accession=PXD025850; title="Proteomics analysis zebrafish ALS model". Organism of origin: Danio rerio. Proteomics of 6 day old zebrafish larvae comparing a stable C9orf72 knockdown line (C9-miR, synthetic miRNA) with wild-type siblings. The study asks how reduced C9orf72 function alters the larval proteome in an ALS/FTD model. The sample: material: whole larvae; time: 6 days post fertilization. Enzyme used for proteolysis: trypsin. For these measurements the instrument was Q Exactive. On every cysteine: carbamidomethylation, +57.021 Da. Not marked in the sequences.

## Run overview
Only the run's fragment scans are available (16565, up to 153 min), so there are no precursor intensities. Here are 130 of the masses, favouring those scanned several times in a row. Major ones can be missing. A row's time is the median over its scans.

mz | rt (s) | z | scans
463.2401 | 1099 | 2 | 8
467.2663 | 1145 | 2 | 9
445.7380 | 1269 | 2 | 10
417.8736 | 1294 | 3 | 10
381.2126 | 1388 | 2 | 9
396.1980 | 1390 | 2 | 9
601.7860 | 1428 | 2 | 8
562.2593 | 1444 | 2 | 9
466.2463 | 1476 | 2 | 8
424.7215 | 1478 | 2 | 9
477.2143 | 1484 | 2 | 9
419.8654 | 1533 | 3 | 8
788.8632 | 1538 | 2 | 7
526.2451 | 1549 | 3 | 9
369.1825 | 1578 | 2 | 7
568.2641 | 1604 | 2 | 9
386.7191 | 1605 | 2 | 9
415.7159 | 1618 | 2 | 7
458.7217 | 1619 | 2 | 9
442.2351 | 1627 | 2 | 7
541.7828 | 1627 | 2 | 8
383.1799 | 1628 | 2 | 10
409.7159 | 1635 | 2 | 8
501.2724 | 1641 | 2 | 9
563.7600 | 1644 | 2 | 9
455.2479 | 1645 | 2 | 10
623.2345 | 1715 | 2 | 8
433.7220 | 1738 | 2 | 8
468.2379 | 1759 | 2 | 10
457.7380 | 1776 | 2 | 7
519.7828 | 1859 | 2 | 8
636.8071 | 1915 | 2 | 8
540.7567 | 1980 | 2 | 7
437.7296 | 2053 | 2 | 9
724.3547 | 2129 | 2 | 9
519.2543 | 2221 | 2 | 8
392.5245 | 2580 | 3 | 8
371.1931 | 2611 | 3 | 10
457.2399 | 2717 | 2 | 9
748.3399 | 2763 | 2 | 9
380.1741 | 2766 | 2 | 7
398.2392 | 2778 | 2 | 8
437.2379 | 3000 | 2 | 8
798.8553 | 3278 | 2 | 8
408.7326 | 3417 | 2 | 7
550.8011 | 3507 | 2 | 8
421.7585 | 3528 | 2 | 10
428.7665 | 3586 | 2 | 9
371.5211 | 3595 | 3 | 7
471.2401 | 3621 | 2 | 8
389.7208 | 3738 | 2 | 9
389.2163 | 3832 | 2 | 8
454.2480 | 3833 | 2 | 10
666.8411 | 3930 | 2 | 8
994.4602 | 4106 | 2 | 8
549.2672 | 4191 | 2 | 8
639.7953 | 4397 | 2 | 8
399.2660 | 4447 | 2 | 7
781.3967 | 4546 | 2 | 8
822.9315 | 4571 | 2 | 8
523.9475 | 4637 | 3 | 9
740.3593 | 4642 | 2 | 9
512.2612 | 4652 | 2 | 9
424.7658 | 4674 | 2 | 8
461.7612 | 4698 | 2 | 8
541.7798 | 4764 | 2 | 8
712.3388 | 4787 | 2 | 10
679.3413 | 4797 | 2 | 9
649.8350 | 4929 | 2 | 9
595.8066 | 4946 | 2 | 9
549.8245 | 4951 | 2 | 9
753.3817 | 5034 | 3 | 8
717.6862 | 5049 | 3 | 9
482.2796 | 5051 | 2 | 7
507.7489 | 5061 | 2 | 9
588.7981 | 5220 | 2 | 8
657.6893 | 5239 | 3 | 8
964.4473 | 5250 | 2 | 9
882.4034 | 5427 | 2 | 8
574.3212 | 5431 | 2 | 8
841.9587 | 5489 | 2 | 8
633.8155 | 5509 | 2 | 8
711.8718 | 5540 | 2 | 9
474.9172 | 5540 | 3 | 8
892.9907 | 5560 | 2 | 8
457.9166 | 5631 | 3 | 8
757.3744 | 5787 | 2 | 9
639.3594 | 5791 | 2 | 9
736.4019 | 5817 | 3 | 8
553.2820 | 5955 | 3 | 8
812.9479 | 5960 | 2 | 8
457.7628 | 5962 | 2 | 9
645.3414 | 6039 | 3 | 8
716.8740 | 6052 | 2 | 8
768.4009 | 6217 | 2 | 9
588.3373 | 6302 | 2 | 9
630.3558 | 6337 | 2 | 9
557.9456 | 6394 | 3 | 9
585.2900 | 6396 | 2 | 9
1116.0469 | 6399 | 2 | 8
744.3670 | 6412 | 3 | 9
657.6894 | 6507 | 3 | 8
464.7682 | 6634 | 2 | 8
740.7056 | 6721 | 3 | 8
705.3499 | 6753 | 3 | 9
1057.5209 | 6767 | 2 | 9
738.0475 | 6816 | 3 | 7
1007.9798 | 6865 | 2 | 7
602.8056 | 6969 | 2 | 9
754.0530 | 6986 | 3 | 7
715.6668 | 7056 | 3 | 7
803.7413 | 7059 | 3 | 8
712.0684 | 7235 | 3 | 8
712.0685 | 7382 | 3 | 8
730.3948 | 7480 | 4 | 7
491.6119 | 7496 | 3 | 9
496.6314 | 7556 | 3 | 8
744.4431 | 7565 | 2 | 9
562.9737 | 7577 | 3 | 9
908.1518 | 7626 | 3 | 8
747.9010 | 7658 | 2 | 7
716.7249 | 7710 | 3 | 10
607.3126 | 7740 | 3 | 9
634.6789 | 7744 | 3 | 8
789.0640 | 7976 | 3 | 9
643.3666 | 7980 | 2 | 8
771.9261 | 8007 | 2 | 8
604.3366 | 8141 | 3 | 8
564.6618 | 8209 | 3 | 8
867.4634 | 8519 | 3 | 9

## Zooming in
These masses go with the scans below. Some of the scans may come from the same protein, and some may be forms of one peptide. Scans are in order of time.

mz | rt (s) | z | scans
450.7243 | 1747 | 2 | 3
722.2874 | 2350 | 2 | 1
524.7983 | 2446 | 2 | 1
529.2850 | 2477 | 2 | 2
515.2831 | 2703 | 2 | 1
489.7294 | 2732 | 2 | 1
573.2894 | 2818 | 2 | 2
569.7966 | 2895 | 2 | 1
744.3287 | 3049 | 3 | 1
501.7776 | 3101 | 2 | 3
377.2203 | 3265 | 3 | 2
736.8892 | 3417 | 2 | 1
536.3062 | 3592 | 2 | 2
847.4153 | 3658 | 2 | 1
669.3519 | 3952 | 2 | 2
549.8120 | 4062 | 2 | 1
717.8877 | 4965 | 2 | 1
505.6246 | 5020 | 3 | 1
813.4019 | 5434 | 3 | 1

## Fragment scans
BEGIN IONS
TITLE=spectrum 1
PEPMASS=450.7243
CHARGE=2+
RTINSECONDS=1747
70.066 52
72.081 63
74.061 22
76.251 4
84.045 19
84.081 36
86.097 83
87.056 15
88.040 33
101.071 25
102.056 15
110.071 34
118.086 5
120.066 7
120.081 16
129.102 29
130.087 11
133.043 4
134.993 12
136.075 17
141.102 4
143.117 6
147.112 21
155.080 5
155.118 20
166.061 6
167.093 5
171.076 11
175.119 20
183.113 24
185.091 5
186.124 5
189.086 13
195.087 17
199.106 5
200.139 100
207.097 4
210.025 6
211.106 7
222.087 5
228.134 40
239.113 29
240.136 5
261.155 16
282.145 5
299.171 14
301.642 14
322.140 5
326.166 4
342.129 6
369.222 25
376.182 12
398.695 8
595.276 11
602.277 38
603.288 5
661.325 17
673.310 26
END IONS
Possible sequences:
1) NLAPEDGGK: 99%
Protein: Obscurin isoform X1 (obscnb, A0AC58ISB4)
Assigned peaks: y1 +K 147.112, y3 +GG 261.155, y4 +D 376.182, y6 +PE 602.277, y6++ 301.642, y7 +A 673.310, b2 +NL 228.134, b3 +A 299.171, y1-H2O 129.102, y1-NH3 130.087, y2-H2O 186.124, b2-NH3 211.106, b3-NH3 282.145, a1 87.056, a2 200.139, int PED 342.129, imm P 70.066, imm E-H2O 84.045, imm K-NH3 84.081, imm L/I 86.097, imm D 88.040, imm E 102.056

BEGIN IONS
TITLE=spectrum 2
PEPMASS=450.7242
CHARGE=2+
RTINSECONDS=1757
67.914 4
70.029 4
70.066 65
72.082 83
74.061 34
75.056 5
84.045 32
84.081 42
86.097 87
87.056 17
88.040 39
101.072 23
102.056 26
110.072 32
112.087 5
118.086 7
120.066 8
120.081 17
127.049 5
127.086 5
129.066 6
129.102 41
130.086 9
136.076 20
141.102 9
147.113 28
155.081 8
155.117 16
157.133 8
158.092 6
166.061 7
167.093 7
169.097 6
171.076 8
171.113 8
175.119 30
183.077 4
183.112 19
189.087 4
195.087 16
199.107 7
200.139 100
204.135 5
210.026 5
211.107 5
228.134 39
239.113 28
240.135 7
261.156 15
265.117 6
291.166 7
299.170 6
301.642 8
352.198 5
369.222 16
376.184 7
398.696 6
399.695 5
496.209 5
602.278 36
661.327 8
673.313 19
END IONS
Same precursor as scan 1 and at about the same time. The peaks in common include scan 1's b2, b3, y1, y3, y4, y6, y6++ and y7.
Possible sequences:
1) NLAPEDGGK: 99%
Protein: Obscurin isoform X1 (obscnb, A0AC58ISB4)
Assigned peaks: y1 +K 147.113, y2 +G 204.135, y3 +G 261.156, y4 +D 376.184, y6 +PE 602.278, y6++ 301.642, y7 +A 673.313, b2 +NL 228.134, b3 +A 299.170, y1-H2O 129.102, y1-NH3 130.086, b2-NH3 211.107, a1 87.056, a2 200.139, imm P 70.066, imm E-H2O 84.045, imm K-NH3 84.081, imm L/I 86.097, imm D 88.040, imm E 102.056

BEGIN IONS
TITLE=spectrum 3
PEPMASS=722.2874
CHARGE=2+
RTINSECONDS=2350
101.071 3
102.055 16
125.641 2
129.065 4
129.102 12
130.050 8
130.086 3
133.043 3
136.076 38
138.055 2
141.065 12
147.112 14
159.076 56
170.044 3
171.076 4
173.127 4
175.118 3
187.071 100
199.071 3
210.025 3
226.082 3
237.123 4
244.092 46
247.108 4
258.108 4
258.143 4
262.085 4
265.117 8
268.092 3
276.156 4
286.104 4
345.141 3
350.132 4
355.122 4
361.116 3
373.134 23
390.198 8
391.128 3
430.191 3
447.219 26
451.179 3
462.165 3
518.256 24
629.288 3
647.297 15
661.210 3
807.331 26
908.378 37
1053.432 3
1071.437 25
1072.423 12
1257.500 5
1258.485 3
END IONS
Possible sequences:
1) DAGEYTCEAGNEK: 99%
Protein: Obscurin isoform X1 (obscnb, A0AC58ISB4)
Assigned peaks: y1 +K 147.112, y2 +E 276.156, y3 +N 390.198, y4 +G 447.219, y5 +A 518.256, y6 +E 647.297, y7 +C 807.331, y8 +T 908.378, y9 +Y 1071.437, y11 +GE 1257.500, b2 +DA 187.071, b3 +G 244.092, b4 +E 373.134, y1-H2O 129.102, y1-NH3 130.086, y2-H2O 258.143, y4-NH3 430.191, y6-H2O 629.288, y9-H2O 1053.432, b3-H2O 226.082, b4-H2O 355.122, a2 159.076, a4 345.141, int AG-CO 101.071, int AG 129.065, int YT-CO 237.123, int YT-H2O 247.108, int AGE 258.108, int TC 262.085, int YT 265.117, int GEY 350.132, int CEA 361.116, int TCE 391.128, int GEYT 451.179, int TCEA 462.165, imm E 102.055, imm C(cam) 133.043, imm Y 136.076

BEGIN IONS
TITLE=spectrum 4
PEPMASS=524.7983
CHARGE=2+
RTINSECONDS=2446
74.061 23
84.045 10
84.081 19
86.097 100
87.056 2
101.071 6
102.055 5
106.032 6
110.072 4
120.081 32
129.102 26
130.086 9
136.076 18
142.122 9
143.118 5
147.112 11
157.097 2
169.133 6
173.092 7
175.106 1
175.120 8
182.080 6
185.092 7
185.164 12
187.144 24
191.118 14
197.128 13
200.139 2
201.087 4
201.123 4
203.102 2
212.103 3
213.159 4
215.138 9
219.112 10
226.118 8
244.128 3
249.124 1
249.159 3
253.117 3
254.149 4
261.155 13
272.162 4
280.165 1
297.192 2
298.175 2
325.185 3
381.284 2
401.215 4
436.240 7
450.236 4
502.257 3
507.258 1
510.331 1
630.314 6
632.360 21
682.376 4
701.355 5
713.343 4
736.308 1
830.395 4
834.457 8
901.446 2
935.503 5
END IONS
Possible sequences:
1) ITTTPVSTTK: 85%
2) something else: 15%
Protein: Obscurin isoform X1 (obscnb, A0AC58ISB4)
Assigned peaks: y1 +K 147.112, y4 +STT 436.240, y6 +PV 632.360, y8 +TT 834.457, y9 +T 935.503, b2 +IT 215.138, y1-H2O 129.102, y1-NH3 130.086, b2-H2O 197.128, b3-H2O 298.175, b7-H2O 682.376, a2 187.144, imm T 74.061, imm K-NH3 84.081, imm L/I 86.097

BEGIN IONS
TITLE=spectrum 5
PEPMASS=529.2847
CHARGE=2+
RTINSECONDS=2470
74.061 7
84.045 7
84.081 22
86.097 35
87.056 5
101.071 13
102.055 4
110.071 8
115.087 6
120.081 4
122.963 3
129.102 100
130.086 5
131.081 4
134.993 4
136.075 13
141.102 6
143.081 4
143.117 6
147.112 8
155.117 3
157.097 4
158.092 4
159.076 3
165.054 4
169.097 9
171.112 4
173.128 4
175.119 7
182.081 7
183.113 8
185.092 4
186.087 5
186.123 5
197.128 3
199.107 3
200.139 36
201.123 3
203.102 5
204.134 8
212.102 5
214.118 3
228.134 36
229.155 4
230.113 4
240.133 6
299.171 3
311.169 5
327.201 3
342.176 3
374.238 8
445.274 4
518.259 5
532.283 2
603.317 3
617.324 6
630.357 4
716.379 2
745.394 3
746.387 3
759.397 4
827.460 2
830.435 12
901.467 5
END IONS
Possible sequences:
1) LNNVVANEGK: 99%
Protein: Obscurin isoform X1 (obscnb, A0AC58ISB4)
Assigned peaks: y1 +K 147.112, y2 +G 204.134, y5 +ANE 518.259, y6 +V 617.324, y8 +NV 830.435, b2 +LN 228.134, b3 +N 342.176, y1-H2O 129.102, y1-NH3 130.086, y2-H2O 186.123, a2 200.139, imm E-H2O 84.045, imm K-NH3 84.081, imm L/I 86.097, imm N 87.056, imm E 102.055

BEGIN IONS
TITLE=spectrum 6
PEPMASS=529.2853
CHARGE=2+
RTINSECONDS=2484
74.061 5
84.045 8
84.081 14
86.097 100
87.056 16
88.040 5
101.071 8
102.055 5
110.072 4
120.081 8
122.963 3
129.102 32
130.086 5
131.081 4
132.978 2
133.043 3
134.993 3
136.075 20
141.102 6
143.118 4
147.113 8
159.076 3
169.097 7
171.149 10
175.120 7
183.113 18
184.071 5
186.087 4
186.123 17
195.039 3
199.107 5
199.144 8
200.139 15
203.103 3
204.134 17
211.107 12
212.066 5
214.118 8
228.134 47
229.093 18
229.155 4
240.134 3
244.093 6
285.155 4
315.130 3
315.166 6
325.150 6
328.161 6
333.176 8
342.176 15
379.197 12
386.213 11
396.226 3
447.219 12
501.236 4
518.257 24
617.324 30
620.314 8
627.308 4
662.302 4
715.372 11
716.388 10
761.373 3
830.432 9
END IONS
The same precursor as scan 5 and at about the same time. Recurring here: scan 5's b2, b3, y1, y2, y5, y6 and y8.
Possible sequences:
1) LNNVVANEGK: 99%
Protein: Obscurin isoform X1 (obscnb, A0AC58ISB4)
Assigned peaks: y1 +K 147.113, y2 +G 204.134, y3 +E 333.176, y4 +N 447.219, y5 +A 518.257, y6 +V 617.324, y7 +V 716.388, y8 +N 830.432, b2 +LN 228.134, b3 +N 342.176, y1-H2O 129.102, y1-NH3 130.086, y2-H2O 186.123, y3-H2O 315.166, b2-NH3 211.107, b3-NH3 325.150, a2 200.139, int VV-CO 171.149, int AN 186.087, int VV 199.144, int NV 214.118, int NN 229.093, int NE 244.093, int VAN 285.155, int ANE 315.130, int NNV 328.161, imm E-H2O 84.045, imm K-NH3 84.081, imm L/I 86.097, imm N 87.056, imm E 102.055

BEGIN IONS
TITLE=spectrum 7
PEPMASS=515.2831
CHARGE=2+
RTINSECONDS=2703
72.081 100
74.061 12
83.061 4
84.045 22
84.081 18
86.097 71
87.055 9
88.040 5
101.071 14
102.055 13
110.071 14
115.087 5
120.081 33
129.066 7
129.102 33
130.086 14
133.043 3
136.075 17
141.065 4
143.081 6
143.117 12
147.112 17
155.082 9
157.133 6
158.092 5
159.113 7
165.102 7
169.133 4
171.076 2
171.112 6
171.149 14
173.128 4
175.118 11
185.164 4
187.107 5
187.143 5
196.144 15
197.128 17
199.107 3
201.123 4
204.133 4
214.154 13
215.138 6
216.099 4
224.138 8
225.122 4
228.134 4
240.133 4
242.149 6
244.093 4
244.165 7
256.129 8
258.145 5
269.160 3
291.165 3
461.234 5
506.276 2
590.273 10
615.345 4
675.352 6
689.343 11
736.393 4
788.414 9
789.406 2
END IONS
Possible sequences:
1) QLVVENAEK: 99%
Protein: Obscurin isoform X1 (obscnb, A0AC58ISB4)
Assigned peaks: y1 +K 147.112, y4 +NAE 461.234, y5 +E 590.273, y6 +V 689.343, y7 +V 788.414, b2 +QL 242.149, y1-H2O 129.102, y1-NH3 130.086, y2-H2O 258.145, b2-H2O 224.138, b2-NH3 225.122, b7-H2O 736.393, a1 101.071, a2 214.154, precursor-H2O++ 506.276, int EN-CO 216.099, int EN 244.093, imm V 72.081, imm E-H2O 84.045, imm K-NH3 84.081, imm L/I 86.097, imm N 87.055, imm E 102.055

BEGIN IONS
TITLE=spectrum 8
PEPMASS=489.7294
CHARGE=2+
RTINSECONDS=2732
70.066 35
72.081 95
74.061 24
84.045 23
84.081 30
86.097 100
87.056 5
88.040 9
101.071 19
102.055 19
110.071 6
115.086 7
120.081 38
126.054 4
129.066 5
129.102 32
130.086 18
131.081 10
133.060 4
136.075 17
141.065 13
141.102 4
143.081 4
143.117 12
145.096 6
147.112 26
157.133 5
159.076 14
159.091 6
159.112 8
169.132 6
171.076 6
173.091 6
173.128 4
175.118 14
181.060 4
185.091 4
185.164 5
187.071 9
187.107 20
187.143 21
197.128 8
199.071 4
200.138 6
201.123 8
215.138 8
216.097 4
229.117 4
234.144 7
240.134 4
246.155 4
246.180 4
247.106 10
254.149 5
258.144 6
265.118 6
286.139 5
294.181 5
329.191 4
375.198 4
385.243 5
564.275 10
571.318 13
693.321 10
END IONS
Possible sequences:
1) ADVEGSWSK: 98%
Protein: Obscurin isoform X1 (obscnb, A0AC58ISB4)
Assigned peaks: y1 +K 147.112, y2 +S 234.144, y5 +GSW 564.275, y6 +E 693.321, b2 +AD 187.071, b3 +V 286.139, y1-H2O 129.102, y1-NH3 130.086, a2 159.076, a3 258.144, imm V 72.081, imm E-H2O 84.045, imm K-NH3 84.081, imm D 88.040, imm E 102.055, imm W 159.091

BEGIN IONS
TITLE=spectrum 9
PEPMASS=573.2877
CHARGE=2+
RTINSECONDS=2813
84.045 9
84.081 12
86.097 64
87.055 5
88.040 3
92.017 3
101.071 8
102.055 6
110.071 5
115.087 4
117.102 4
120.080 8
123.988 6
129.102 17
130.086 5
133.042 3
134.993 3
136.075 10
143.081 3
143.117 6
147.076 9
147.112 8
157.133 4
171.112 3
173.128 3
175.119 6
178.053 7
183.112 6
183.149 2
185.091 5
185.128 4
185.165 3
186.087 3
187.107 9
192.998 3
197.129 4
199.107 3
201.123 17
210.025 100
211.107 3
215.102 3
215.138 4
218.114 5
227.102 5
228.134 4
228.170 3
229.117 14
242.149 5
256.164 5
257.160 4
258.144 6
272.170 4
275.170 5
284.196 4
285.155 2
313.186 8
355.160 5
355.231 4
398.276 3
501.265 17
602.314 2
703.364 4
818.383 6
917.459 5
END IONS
Possible sequences:
1) LDVDTTPEQK: 99%
Protein: Obscurin isoform X1 (obscnb, A0AC58ISB4)
Assigned peaks: y1 +K 147.112, y2 +Q 275.170, y4 +PE 501.265, y5 +T 602.314, y6 +T 703.364, y7 +D 818.383, y8 +V 917.459, b2 +LD 229.117, y1-H2O 129.102, y1-NH3 130.086, y2-H2O 257.160, y2-NH3 258.144, b2-H2O 211.107, a2 201.123, int PEQ 355.160, imm E-H2O 84.045, imm K-NH3 84.081, imm L/I 86.097, imm D 88.040, imm Q 101.071, imm E 102.055

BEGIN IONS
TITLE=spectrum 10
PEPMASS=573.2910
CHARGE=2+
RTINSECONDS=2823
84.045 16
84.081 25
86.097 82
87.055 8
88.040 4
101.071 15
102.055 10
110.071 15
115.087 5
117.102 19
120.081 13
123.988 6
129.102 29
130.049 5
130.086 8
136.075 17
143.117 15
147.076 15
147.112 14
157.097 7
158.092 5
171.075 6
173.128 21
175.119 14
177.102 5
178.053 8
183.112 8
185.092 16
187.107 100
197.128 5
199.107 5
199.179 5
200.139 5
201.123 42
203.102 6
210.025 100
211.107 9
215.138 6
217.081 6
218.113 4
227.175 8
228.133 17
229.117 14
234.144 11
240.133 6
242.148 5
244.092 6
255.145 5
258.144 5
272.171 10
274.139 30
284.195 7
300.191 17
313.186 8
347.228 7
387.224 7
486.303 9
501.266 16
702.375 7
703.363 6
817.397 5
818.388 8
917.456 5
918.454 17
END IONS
The same precursor as scan 9 and at about the same time. The peaks in common include scan 9's b2, y1, y4, y6, y7 and y8.
Possible sequences:
1) LDVDTTPEQK: 90%
Protein: Obscurin isoform X1 (obscnb, A0AC58ISB4)
Assigned peaks: y1 +K 147.112, y4 +PEQ 501.266, y6 +TT 703.363, y7 +D 818.388, y8 +V 917.456, b2 +LD 229.117, y1-H2O 129.102, y1-NH3 130.086, y2-NH3 258.144, b2-H2O 211.107, a2 201.123, a3 300.191, imm E-H2O 84.045, imm K-NH3 84.081, imm L/I 86.097, imm D 88.040, imm Q 101.071, imm E 102.055

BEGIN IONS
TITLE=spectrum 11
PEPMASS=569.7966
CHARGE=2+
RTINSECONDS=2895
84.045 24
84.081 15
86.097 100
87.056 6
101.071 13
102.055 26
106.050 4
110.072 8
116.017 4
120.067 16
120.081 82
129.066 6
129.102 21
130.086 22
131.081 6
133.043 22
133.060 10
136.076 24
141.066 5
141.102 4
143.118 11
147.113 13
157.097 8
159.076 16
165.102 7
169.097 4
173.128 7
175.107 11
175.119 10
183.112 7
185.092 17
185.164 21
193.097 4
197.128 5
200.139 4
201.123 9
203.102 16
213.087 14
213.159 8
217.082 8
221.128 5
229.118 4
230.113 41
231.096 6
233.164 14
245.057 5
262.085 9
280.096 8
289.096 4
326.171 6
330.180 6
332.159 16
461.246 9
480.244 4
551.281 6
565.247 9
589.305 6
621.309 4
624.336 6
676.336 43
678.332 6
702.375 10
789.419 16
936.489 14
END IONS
Possible sequences:
1) TTFISQGTQR: 99%
Protein: Obscurin isoform X1 (obscnb, A0AC58ISB4)
Assigned peaks: y1 +R 175.119, y4 +GTQ 461.246, y5 +Q 589.305, y6 +S 676.336, y7 +I 789.419, y8 +F 936.489, b2 +TT 203.102, b2-H2O 185.092, b3-H2O 332.159, a2 175.107, imm Q-NH3 84.045, imm L/I 86.097, imm Q 101.071, imm F 120.081

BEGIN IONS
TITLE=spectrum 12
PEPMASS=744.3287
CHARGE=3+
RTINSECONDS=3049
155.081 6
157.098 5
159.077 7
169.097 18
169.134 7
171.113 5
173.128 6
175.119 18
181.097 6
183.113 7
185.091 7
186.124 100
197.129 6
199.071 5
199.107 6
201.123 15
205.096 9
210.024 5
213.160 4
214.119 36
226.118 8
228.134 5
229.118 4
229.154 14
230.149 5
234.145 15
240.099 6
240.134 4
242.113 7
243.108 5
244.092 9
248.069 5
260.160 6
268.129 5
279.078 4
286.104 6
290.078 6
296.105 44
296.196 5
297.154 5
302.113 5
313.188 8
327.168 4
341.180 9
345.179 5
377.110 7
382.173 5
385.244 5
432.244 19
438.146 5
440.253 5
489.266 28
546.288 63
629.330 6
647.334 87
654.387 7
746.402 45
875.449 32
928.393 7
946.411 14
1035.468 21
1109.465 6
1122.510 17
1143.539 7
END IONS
Possible sequences:
1) NVTDKDSGEYSCEVTGGPTSK: 99%
Protein: Obscurin isoform X1 (obscnb, A0AC58ISB4)
Assigned peaks: y2 +SK 234.145, y4 +PT 432.244, y5 +G 489.266, y6 +G 546.288, y7 +T 647.334, y8 +V 746.402, y9 +E 875.449, y10 +C 1035.468, y11 +S 1122.510, b2 +NV 214.119, b9 946.411, b10 +Y 1109.465, y7-H2O 629.330, b3-H2O 297.154, b9-H2O 928.393, a2 186.124, int GP 155.081, int TG 159.077, int PT-CO 171.113, int VT-CO 173.128, int PT-H2O 181.097, int VT-H2O 183.113, int PT 199.107, int VT 201.123, int EV 229.118, int SC 248.069, int TDK-H2O 327.168, int TDK 345.179, int SCE 377.110

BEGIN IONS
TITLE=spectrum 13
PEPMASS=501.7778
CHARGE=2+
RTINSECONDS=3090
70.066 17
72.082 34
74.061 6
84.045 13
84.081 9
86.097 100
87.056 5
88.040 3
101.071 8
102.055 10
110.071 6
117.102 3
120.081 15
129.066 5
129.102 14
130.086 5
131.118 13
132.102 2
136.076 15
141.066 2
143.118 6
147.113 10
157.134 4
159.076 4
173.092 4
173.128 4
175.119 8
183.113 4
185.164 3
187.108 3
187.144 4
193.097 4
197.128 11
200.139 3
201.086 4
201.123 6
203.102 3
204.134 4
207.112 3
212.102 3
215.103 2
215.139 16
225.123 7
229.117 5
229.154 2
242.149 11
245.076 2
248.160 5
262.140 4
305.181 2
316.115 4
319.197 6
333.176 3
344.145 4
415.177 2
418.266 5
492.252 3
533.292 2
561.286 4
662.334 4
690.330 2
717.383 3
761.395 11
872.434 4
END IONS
Possible sequences:
1) IQVEDVATK: 99%
Protein: Obscurin isoform X1 (obscnb, A0AC58ISB4)
Assigned peaks: y1 +K 147.113, y2 +T 248.160, y3 +A 319.197, y4 +V 418.266, y5 +D 533.292, y6 +E 662.334, y7 +V 761.395, b2 +IQ 242.149, y1-H2O 129.102, y1-NH3 130.086, y4-NH3++ 201.123, y8-NH3 872.434, b2-NH3 225.123, int AT 173.092, int DV-CO 187.108, int DV 215.103, int VE 229.117, int ED 245.076, int VED 344.145, imm V 72.082, imm T 74.061, imm E-H2O 84.045, imm K-NH3 84.081, imm L/I 86.097, imm D 88.040, imm Q 101.071, imm E 102.055

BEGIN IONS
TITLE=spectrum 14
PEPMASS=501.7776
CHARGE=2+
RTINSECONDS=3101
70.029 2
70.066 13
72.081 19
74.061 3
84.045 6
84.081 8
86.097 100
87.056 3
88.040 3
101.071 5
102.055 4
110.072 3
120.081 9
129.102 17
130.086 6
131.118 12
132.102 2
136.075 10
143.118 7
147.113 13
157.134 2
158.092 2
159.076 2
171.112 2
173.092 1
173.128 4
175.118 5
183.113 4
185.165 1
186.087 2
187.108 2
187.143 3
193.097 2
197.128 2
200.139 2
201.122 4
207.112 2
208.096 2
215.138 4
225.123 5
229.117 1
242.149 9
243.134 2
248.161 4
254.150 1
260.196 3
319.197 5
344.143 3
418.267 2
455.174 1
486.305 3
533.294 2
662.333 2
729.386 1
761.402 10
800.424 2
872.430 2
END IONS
Same precursor as scan 13 and at about the same time. Shared peaks include scan 13's b2, y1, y2, y3, y4, y5, y6 and y7.
Possible sequences:
1) IQVEDVATK: 99%
Protein: Obscurin isoform X1 (obscnb, A0AC58ISB4)
Assigned peaks: y1 +K 147.113, y2 +T 248.161, y3 +A 319.197, y4 +V 418.267, y5 +D 533.294, y6 +E 662.333, y7 +V 761.402, b2 +IQ 242.149, y1-H2O 129.102, y1-NH3 130.086, y4-NH3++ 201.122, y8-NH3 872.430, b2-NH3 225.123, int VA-CO 143.118, int VA 171.112, int AT 173.092, int VE 229.117, int VED 344.143, imm V 72.081, imm T 74.061, imm E-H2O 84.045, imm K-NH3 84.081, imm L/I 86.097, imm D 88.040, imm Q 101.071, imm E 102.055

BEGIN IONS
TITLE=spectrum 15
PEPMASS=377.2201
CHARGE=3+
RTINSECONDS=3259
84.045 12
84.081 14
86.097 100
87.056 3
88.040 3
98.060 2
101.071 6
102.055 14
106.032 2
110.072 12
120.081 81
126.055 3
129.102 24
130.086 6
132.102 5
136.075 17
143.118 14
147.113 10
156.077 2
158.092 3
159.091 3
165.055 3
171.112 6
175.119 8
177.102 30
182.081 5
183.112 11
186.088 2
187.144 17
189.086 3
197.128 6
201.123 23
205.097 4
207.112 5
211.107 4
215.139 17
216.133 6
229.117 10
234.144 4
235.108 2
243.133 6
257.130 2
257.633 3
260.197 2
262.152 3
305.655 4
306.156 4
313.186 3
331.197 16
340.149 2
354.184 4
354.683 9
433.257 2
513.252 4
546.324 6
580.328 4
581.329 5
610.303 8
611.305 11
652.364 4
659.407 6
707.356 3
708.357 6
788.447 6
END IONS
Possible sequences:
1) LEVELSKPSK: 99%
Protein: Obscurin isoform X1 (obscnb, A0AC58ISB4)
Assigned peaks: y1 +K 147.113, y2 +S 234.144, y3 +P 331.197, y5 +SK 546.324, y6 +L 659.407, y7 +E 788.447, b2 +LE 243.133, y1-H2O 129.102, y1-NH3 130.086, y2-H2O 216.133, y3-H2O 313.186, a2 215.139, imm E-H2O 84.045, imm K-NH3 84.081, imm L/I 86.097, imm E 102.055

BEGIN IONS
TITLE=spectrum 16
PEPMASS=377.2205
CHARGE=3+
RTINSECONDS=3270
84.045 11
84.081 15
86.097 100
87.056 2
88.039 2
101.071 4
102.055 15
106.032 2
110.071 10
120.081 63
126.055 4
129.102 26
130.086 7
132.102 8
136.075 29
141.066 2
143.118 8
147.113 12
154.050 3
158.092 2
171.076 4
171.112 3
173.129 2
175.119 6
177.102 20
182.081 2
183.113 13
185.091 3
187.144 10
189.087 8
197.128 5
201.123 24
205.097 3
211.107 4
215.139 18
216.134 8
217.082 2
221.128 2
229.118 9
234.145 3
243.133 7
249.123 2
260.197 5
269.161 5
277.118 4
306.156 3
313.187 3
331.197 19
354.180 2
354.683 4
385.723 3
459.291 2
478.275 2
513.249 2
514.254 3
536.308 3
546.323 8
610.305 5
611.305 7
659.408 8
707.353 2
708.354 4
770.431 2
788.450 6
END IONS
The same precursor as scan 15 and at about the same time. The peaks in common include that scan's b2, y1, y2, y3, y5, y6 and y7.
Possible sequences:
1) LEVELSKPSK: 99%
Protein: Obscurin isoform X1 (obscnb, A0AC58ISB4)
Assigned peaks: y1 +K 147.113, y2 +S 234.145, y3 +P 331.197, y4 +K 459.291, y5 +S 546.323, y6 +L 659.408, y7 +E 788.450, b2 +LE 243.133, y1-H2O 129.102, y1-NH3 130.086, y2-H2O 216.134, y3-H2O 313.187, y7-H2O++ 385.723, a2 215.139, imm E-H2O 84.045, imm K-NH3 84.081, imm L/I 86.097, imm E 102.055

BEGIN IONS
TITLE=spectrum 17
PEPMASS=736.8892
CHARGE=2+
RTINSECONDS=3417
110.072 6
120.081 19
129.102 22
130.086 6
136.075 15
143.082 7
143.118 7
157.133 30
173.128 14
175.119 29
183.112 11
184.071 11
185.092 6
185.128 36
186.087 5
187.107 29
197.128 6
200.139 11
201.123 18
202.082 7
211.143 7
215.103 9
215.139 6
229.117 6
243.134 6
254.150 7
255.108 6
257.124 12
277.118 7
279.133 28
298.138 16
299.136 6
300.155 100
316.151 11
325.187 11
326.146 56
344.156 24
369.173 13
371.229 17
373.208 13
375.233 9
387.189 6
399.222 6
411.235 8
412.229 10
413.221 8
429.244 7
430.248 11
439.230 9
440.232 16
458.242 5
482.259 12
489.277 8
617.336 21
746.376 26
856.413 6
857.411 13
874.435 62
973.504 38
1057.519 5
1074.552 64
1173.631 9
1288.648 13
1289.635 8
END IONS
Possible sequences:
1) LADVTVQEQNTVR: 99%
Protein: Obscurin isoform X1 (obscnb, A0AC58ISB4)
Assigned peaks: y1 +R 175.119, y3 +TV 375.233, y4 +N 489.277, y5 +Q 617.336, y6 +E 746.376, y7 +Q 874.435, y8 +V 973.504, y9 +T 1074.552, y10 +V 1173.631, y11 +D 1288.648, b2 +LA 185.128, b3 +D 300.155, b4 +V 399.222, y7-NH3 857.411, y9-NH3 1057.519, b5-H2O 482.259, a2 157.133, a4 371.229, int VT-CO 173.128, int VT-H2O 183.112, int DV-CO 187.107, int VT 201.123, int DV 215.103, int DVT-H2O 298.138, int DVT 316.151, int QNT-H2O 326.146, int QNT 344.156, int ADVT 387.189

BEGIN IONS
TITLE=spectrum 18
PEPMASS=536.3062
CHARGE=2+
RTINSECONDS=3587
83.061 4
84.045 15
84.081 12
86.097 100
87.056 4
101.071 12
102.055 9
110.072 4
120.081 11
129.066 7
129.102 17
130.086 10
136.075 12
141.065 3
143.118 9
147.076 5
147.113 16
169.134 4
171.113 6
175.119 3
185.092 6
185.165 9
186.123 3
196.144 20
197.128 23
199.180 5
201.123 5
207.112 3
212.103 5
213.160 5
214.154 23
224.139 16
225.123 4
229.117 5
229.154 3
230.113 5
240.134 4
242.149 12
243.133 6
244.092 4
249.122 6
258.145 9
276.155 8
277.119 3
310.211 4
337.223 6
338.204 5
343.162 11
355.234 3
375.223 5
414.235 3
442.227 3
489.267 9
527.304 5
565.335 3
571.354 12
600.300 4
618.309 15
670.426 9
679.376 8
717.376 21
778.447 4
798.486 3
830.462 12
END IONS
Possible sequences:
1) QLIVENVEK: 99%
Protein: Obscurin isoform X1 (obscnb, A0AC58ISB4)
Assigned peaks: y1 +K 147.113, y2 +E 276.155, y3 +V 375.223, y4 +N 489.267, y5 +E 618.309, y6 +V 717.376, y7 +I 830.462, b2 +QL 242.149, b3 +I 355.234, y1-H2O 129.102, y1-NH3 130.086, y2-H2O 258.145, y5-H2O 600.300, b2-H2O 224.139, b2-NH3 225.123, b3-H2O 337.223, b3-NH3 338.204, b5-H2O 565.335, b6-H2O 679.376, b7-H2O 778.447, a1 101.071, a2 214.154, precursor-H2O++ 527.304, int IV-CO 185.165, int VE-CO 201.123, int IV 213.160, int VE 229.117, int EN 244.092, int VEN 343.162, int VENV 442.227, imm E-H2O 84.045, imm K-NH3 84.081, imm L/I 86.097, imm N 87.056, imm E 102.055

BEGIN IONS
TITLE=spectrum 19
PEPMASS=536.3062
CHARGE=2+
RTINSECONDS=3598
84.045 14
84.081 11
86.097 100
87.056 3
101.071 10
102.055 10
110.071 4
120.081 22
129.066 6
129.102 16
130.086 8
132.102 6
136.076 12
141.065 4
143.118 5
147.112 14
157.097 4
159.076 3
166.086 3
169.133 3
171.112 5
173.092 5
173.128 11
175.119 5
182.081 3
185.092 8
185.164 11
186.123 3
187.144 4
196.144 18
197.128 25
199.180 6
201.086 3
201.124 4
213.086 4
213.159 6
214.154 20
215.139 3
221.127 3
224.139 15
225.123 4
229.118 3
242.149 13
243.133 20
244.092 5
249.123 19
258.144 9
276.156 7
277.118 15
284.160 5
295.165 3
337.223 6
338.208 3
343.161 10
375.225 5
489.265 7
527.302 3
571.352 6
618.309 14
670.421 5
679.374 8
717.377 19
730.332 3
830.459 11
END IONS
The same precursor as scan 18 and at about the same time. The peaks in common include that scan's b2, y1, y2, y3, y4, y5, y6 and y7.
Possible sequences:
1) QLIVENVEK: 98%
Protein: Obscurin isoform X1 (obscnb, A0AC58ISB4)
Assigned peaks: y1 +K 147.112, y2 +E 276.156, y3 +V 375.225, y4 +N 489.265, y5 +E 618.309, y6 +V 717.377, y7 +I 830.459, b2 +QL 242.149, y1-H2O 129.102, y1-NH3 130.086, y2-H2O 258.144, b2-H2O 224.139, b2-NH3 225.123, b3-H2O 337.223, b3-NH3 338.208, b6-H2O 679.374, a1 101.071, a2 214.154, precursor-H2O++ 527.302, int IV-CO 185.164, int VE-CO 201.124, int IV 213.159, int VE 229.118, int EN 244.092, int VEN 343.161, imm E-H2O 84.045, imm K-NH3 84.081, imm L/I 86.097, imm N 87.056, imm E 102.055

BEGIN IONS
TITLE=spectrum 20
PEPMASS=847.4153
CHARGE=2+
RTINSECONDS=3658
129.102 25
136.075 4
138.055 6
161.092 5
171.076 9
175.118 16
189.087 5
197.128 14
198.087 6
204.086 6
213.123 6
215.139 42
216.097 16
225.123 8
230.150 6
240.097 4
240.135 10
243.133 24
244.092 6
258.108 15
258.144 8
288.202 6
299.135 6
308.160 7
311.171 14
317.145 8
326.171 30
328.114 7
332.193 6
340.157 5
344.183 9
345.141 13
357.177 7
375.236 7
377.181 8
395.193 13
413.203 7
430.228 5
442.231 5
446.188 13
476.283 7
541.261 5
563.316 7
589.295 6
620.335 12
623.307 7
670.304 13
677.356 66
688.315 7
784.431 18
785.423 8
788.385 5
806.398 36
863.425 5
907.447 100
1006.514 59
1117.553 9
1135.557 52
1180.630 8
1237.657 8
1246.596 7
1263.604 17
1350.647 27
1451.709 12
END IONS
Possible sequences:
1) ELTSQEVTEGGSTSLR: 99%
Protein: Obscurin isoform X1 (obscnb, A0AC58ISB4)
Assigned peaks: y1 +R 175.118, y2 +L 288.202, y3 +S 375.236, y4 +T 476.283, y5 +S 563.316, y6 +G 620.335, y7 +G 677.356, y8 +E 806.398, y9 +T 907.447, y10 +V 1006.514, y11 +E 1135.557, y12 +Q 1263.604, y13 +S 1350.647, b2 +EL 243.133, b3 +T 344.183, b6 +SQE 688.315, y8-H2O 788.385, y8-NH3++ 395.193, y11-H2O 1117.553, y12-NH3 1246.596, y12-H2O++ 623.307, b2-H2O 225.123, b3-H2O 326.171, b4-H2O 413.203, b5-H2O 541.261, b6-H2O 670.304, a2 215.139, int TS-CO 161.092, int TS-H2O 171.076, int TS 189.087, int SQ-H2O 198.087, int SQ 216.097, int QE-H2O 240.097, int EGG 244.092, int QE 258.108, int TSQ-H2O 299.135, int TSQ 317.145, int SQE 345.141, int QEV 357.177, int LTSQ 430.228, int TSQE 446.188

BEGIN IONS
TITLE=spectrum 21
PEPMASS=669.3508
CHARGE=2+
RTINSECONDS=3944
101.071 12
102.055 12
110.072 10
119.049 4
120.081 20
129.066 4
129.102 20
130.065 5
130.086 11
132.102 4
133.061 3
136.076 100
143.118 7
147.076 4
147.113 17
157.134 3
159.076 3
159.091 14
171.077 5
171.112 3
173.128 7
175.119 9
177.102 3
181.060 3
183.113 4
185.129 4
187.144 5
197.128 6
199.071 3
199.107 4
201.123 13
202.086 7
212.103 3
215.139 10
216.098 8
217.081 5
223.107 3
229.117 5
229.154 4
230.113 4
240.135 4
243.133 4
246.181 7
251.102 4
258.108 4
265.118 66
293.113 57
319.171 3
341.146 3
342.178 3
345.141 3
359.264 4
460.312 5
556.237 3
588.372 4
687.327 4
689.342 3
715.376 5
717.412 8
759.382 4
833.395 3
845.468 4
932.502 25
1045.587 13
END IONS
Possible sequences:
1) YEISQEQTLVK: 99%
Protein: Obscurin isoform X1 (obscnb, A0AC58ISB4)
Assigned peaks: y1 +K 147.113, y2 +V 246.181, y3 +L 359.264, y4 +T 460.312, y5 +Q 588.372, y6 +E 717.412, y7 +Q 845.468, y8 +S 932.502, y9 +I 1045.587, b2 +YE 293.113, y1-H2O 129.102, y1-NH3 130.086, y2-NH3 229.154, a2 265.118, int IS-CO 173.128, int IS-H2O 183.113, int TL-CO 187.144, int TL-H2O 197.128, int IS 201.123, int QT-H2O 212.103, int TL 215.139, int SQ 216.098, int QT 230.113, int EI 243.133, int QE 258.108, int SQE 345.141, imm Q 101.071, imm E 102.055, imm Y 136.076

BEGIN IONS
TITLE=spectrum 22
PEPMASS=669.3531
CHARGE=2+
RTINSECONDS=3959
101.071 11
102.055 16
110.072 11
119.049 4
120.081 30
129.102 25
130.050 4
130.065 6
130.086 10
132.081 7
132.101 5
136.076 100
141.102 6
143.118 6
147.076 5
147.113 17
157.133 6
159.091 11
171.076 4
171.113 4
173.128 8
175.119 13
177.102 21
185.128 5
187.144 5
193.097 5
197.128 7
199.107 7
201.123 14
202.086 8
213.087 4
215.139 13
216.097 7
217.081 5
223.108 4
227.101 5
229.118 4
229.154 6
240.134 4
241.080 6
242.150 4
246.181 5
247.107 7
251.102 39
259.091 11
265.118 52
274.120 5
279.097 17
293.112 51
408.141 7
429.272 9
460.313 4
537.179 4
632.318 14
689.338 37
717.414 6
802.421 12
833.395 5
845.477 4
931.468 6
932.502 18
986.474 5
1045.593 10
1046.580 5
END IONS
The same precursor as scan 21 and at about the same time. The peaks in common include scan 21's b2, y1, y2, y4, y6, y7, y8 and y9.
Possible sequences:
1) YEISQEQTLVK: 99%
Protein: Obscurin isoform X1 (obscnb, A0AC58ISB4)
Assigned peaks: y1 +K 147.113, y2 +V 246.181, y4 +TL 460.313, y6 +EQ 717.414, y7 +Q 845.477, y8 +S 932.502, y9 +I 1045.593, b2 +YE 293.112, y1-H2O 129.102, y1-NH3 130.086, y2-NH3 229.154, a2 265.118, imm Q 101.071, imm E 102.055, imm Y 136.076

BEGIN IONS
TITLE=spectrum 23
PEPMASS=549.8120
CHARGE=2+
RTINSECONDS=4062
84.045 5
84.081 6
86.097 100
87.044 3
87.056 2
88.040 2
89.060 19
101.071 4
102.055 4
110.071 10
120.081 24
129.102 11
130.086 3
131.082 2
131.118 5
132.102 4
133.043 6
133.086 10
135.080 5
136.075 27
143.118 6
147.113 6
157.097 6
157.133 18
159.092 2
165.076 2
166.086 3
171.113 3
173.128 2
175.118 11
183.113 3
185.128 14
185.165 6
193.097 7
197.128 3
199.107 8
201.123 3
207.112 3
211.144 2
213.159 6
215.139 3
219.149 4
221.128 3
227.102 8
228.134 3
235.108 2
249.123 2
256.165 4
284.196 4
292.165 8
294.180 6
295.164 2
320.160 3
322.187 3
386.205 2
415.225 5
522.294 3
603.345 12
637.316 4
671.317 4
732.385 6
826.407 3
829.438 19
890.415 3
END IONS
Possible sequences:
1) VGLPETVVER: 99%
Protein: Obscurin isoform X1 (obscnb, A0AC58ISB4)
Assigned peaks: y1 +R 175.118, y5 603.345, y6 +E 732.385, y7 +P 829.438, y7++ 415.225, b2 +VG 157.097, y3-NH3 386.205, a2 129.102, imm E-H2O 84.045, imm L/I 86.097, imm E 102.055

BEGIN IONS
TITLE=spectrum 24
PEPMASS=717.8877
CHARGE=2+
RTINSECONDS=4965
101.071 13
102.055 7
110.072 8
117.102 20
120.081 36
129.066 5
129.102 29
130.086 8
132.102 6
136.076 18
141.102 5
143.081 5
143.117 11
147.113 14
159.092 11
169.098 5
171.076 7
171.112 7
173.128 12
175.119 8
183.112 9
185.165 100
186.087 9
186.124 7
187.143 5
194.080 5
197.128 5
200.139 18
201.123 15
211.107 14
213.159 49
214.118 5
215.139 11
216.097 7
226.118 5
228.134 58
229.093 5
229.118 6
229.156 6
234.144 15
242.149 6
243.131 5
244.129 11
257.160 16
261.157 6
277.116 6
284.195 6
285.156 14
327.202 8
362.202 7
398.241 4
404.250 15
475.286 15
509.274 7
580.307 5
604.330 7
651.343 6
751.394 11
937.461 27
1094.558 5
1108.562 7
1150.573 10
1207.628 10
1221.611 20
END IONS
Possible sequences:
1) VQVTDIQAAFTNK: 90%
Protein: Obscurin isoform X1 (obscnb, A0AC58ISB4)
Assigned peaks: y1 +K 147.113, y2 +N 261.157, y3 +T 362.202, y4 +F 509.274, y5 +A 580.307, y6 +A 651.343, y10 1108.562, y11 +V 1207.628, b2 +VQ 228.134, b3 +V 327.202, y1-H2O 129.102, y1-NH3 130.086, y2-NH3 244.129, b2-NH3 211.107, a2 200.139, imm Q 101.071, imm F 120.081

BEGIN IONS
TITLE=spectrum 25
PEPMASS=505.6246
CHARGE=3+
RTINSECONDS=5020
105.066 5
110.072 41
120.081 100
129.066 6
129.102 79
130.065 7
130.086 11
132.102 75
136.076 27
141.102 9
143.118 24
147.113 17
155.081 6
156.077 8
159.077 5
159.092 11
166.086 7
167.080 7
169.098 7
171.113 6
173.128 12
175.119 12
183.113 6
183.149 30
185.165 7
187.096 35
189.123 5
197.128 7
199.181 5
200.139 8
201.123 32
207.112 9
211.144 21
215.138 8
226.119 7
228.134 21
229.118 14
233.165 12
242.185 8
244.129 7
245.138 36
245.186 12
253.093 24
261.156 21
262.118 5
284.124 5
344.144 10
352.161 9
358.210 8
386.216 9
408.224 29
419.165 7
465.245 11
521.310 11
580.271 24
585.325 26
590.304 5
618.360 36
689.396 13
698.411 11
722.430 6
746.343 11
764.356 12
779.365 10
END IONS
Possible sequences:
1) IKVEDIQAPIFNK: 99%
Protein: Obscurin isoform X1 (obscnb, A0AC58ISB4)
Assigned peaks: y1 +K 147.113, y2 +N 261.156, y3 +F 408.224, y4 +I 521.310, y5 +P 618.360, y6 +A 689.396, b2 +IK 242.185, b5 +VED 585.325, b6 +I 698.411, y1-H2O 129.102, y1-NH3 130.086, y2-NH3 244.129, int VED 344.144, int PIF 358.210, imm F 120.081

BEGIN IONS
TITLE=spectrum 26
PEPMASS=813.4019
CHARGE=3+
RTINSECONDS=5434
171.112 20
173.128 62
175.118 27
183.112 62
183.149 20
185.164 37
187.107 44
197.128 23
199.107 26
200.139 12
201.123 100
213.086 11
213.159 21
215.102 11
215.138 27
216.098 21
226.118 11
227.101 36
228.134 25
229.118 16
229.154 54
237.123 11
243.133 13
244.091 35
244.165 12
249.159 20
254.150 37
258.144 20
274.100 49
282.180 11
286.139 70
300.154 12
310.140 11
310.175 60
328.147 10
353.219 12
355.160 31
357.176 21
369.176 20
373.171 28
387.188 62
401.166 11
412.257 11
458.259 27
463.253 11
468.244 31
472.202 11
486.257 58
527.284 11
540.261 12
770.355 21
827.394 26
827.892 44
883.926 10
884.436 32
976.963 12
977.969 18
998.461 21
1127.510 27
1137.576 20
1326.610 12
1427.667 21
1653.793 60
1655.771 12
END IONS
Possible sequences:
1) LSADVADLPETAKEEVTETEYK: 99%
Protein: Obscurin isoform X1 (obscnb, A0AC58ISB4)
Assigned peaks: y2 +YK 310.175, y4 +TE 540.261, y6 +TE 770.355, y8 +EV 998.461, y9 +E 1127.510, y12 +TAK 1427.667, y14 +PE 1653.793, y14++ 827.394, y15++ +L 883.926, y17++ +AD 976.963, b2 +LS 201.123, b4 +AD 387.188, b5 +V 486.257, b2-H2O 183.112, b3-H2O 254.150, b4-H2O 369.176, b5-H2O 468.244, a2 173.128, a3 244.165, a5 458.259, int VA 171.112, int DV-CO 187.107, int PE-CO 199.107, int AK 200.139, int DV 215.102, int PE 227.101, int DL 229.118, int KE 258.144, int SAD 274.100, int ADV 286.139, int ADL 300.154, int PET-H2O 310.140, int PET 328.147, int ADVA 357.176, int SADV 373.171, int DVAD 401.166, int PETAK 527.284, y14++ isotope 827.892

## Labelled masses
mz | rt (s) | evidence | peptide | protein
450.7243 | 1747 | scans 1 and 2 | NLAPEDGGK | obscnb
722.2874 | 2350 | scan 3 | DAGEYTCEAGNEK | obscnb
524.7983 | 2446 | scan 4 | ITTTPVSTTK | obscnb
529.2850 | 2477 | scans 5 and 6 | LNNVVANEGK | obscnb
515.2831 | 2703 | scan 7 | QLVVENAEK | obscnb
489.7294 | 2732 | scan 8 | ADVEGSWSK | obscnb
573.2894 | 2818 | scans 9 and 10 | LDVDTTPEQK | obscnb
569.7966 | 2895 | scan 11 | TTFISQGTQR | obscnb
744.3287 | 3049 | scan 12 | NVTDKDSGEYSCEVTGGPTSK | obscnb
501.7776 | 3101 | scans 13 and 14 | IQVEDVATK | obscnb
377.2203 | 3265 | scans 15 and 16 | LEVELSKPSK | obscnb
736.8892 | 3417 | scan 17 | LADVTVQEQNTVR | obscnb
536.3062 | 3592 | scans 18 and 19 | QLIVENVEK | obscnb
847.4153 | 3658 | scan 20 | ELTSQEVTEGGSTSLR | obscnb
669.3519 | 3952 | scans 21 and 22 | YEISQEQTLVK | obscnb
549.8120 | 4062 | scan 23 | VGLPETVVER | obscnb
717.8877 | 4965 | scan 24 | VQVTDIQAAFTNK | obscnb
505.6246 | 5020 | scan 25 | IKVEDIQAPIFNK | obscnb
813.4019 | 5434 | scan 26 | LSADVADLPETAKEEVTETEYK | obscnb

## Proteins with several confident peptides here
- Scans 1, 2, 3, 4, 5, 6, 7, 8, 9, 10, 11, 12, 13, 14, 15, 16, 17, 18, 19, 20, 21, 22, 23, 24, 25 and 26: 19 peptides of Obscurin isoform X1 (obscnb, A0AC58ISB4). These scans cover residues 99-108, 596-605, 874-883, 1068-1076, 1078-1090, 1279-1291, 1466-1478, 1623-1631, 1650-1658, 1845-1854, 1934-1956, 2043-2051, 2612-2620, 2865-2875, 2880-2900, 3984-3999, 5469-5478 and 5666-5687 of its 6574 residues.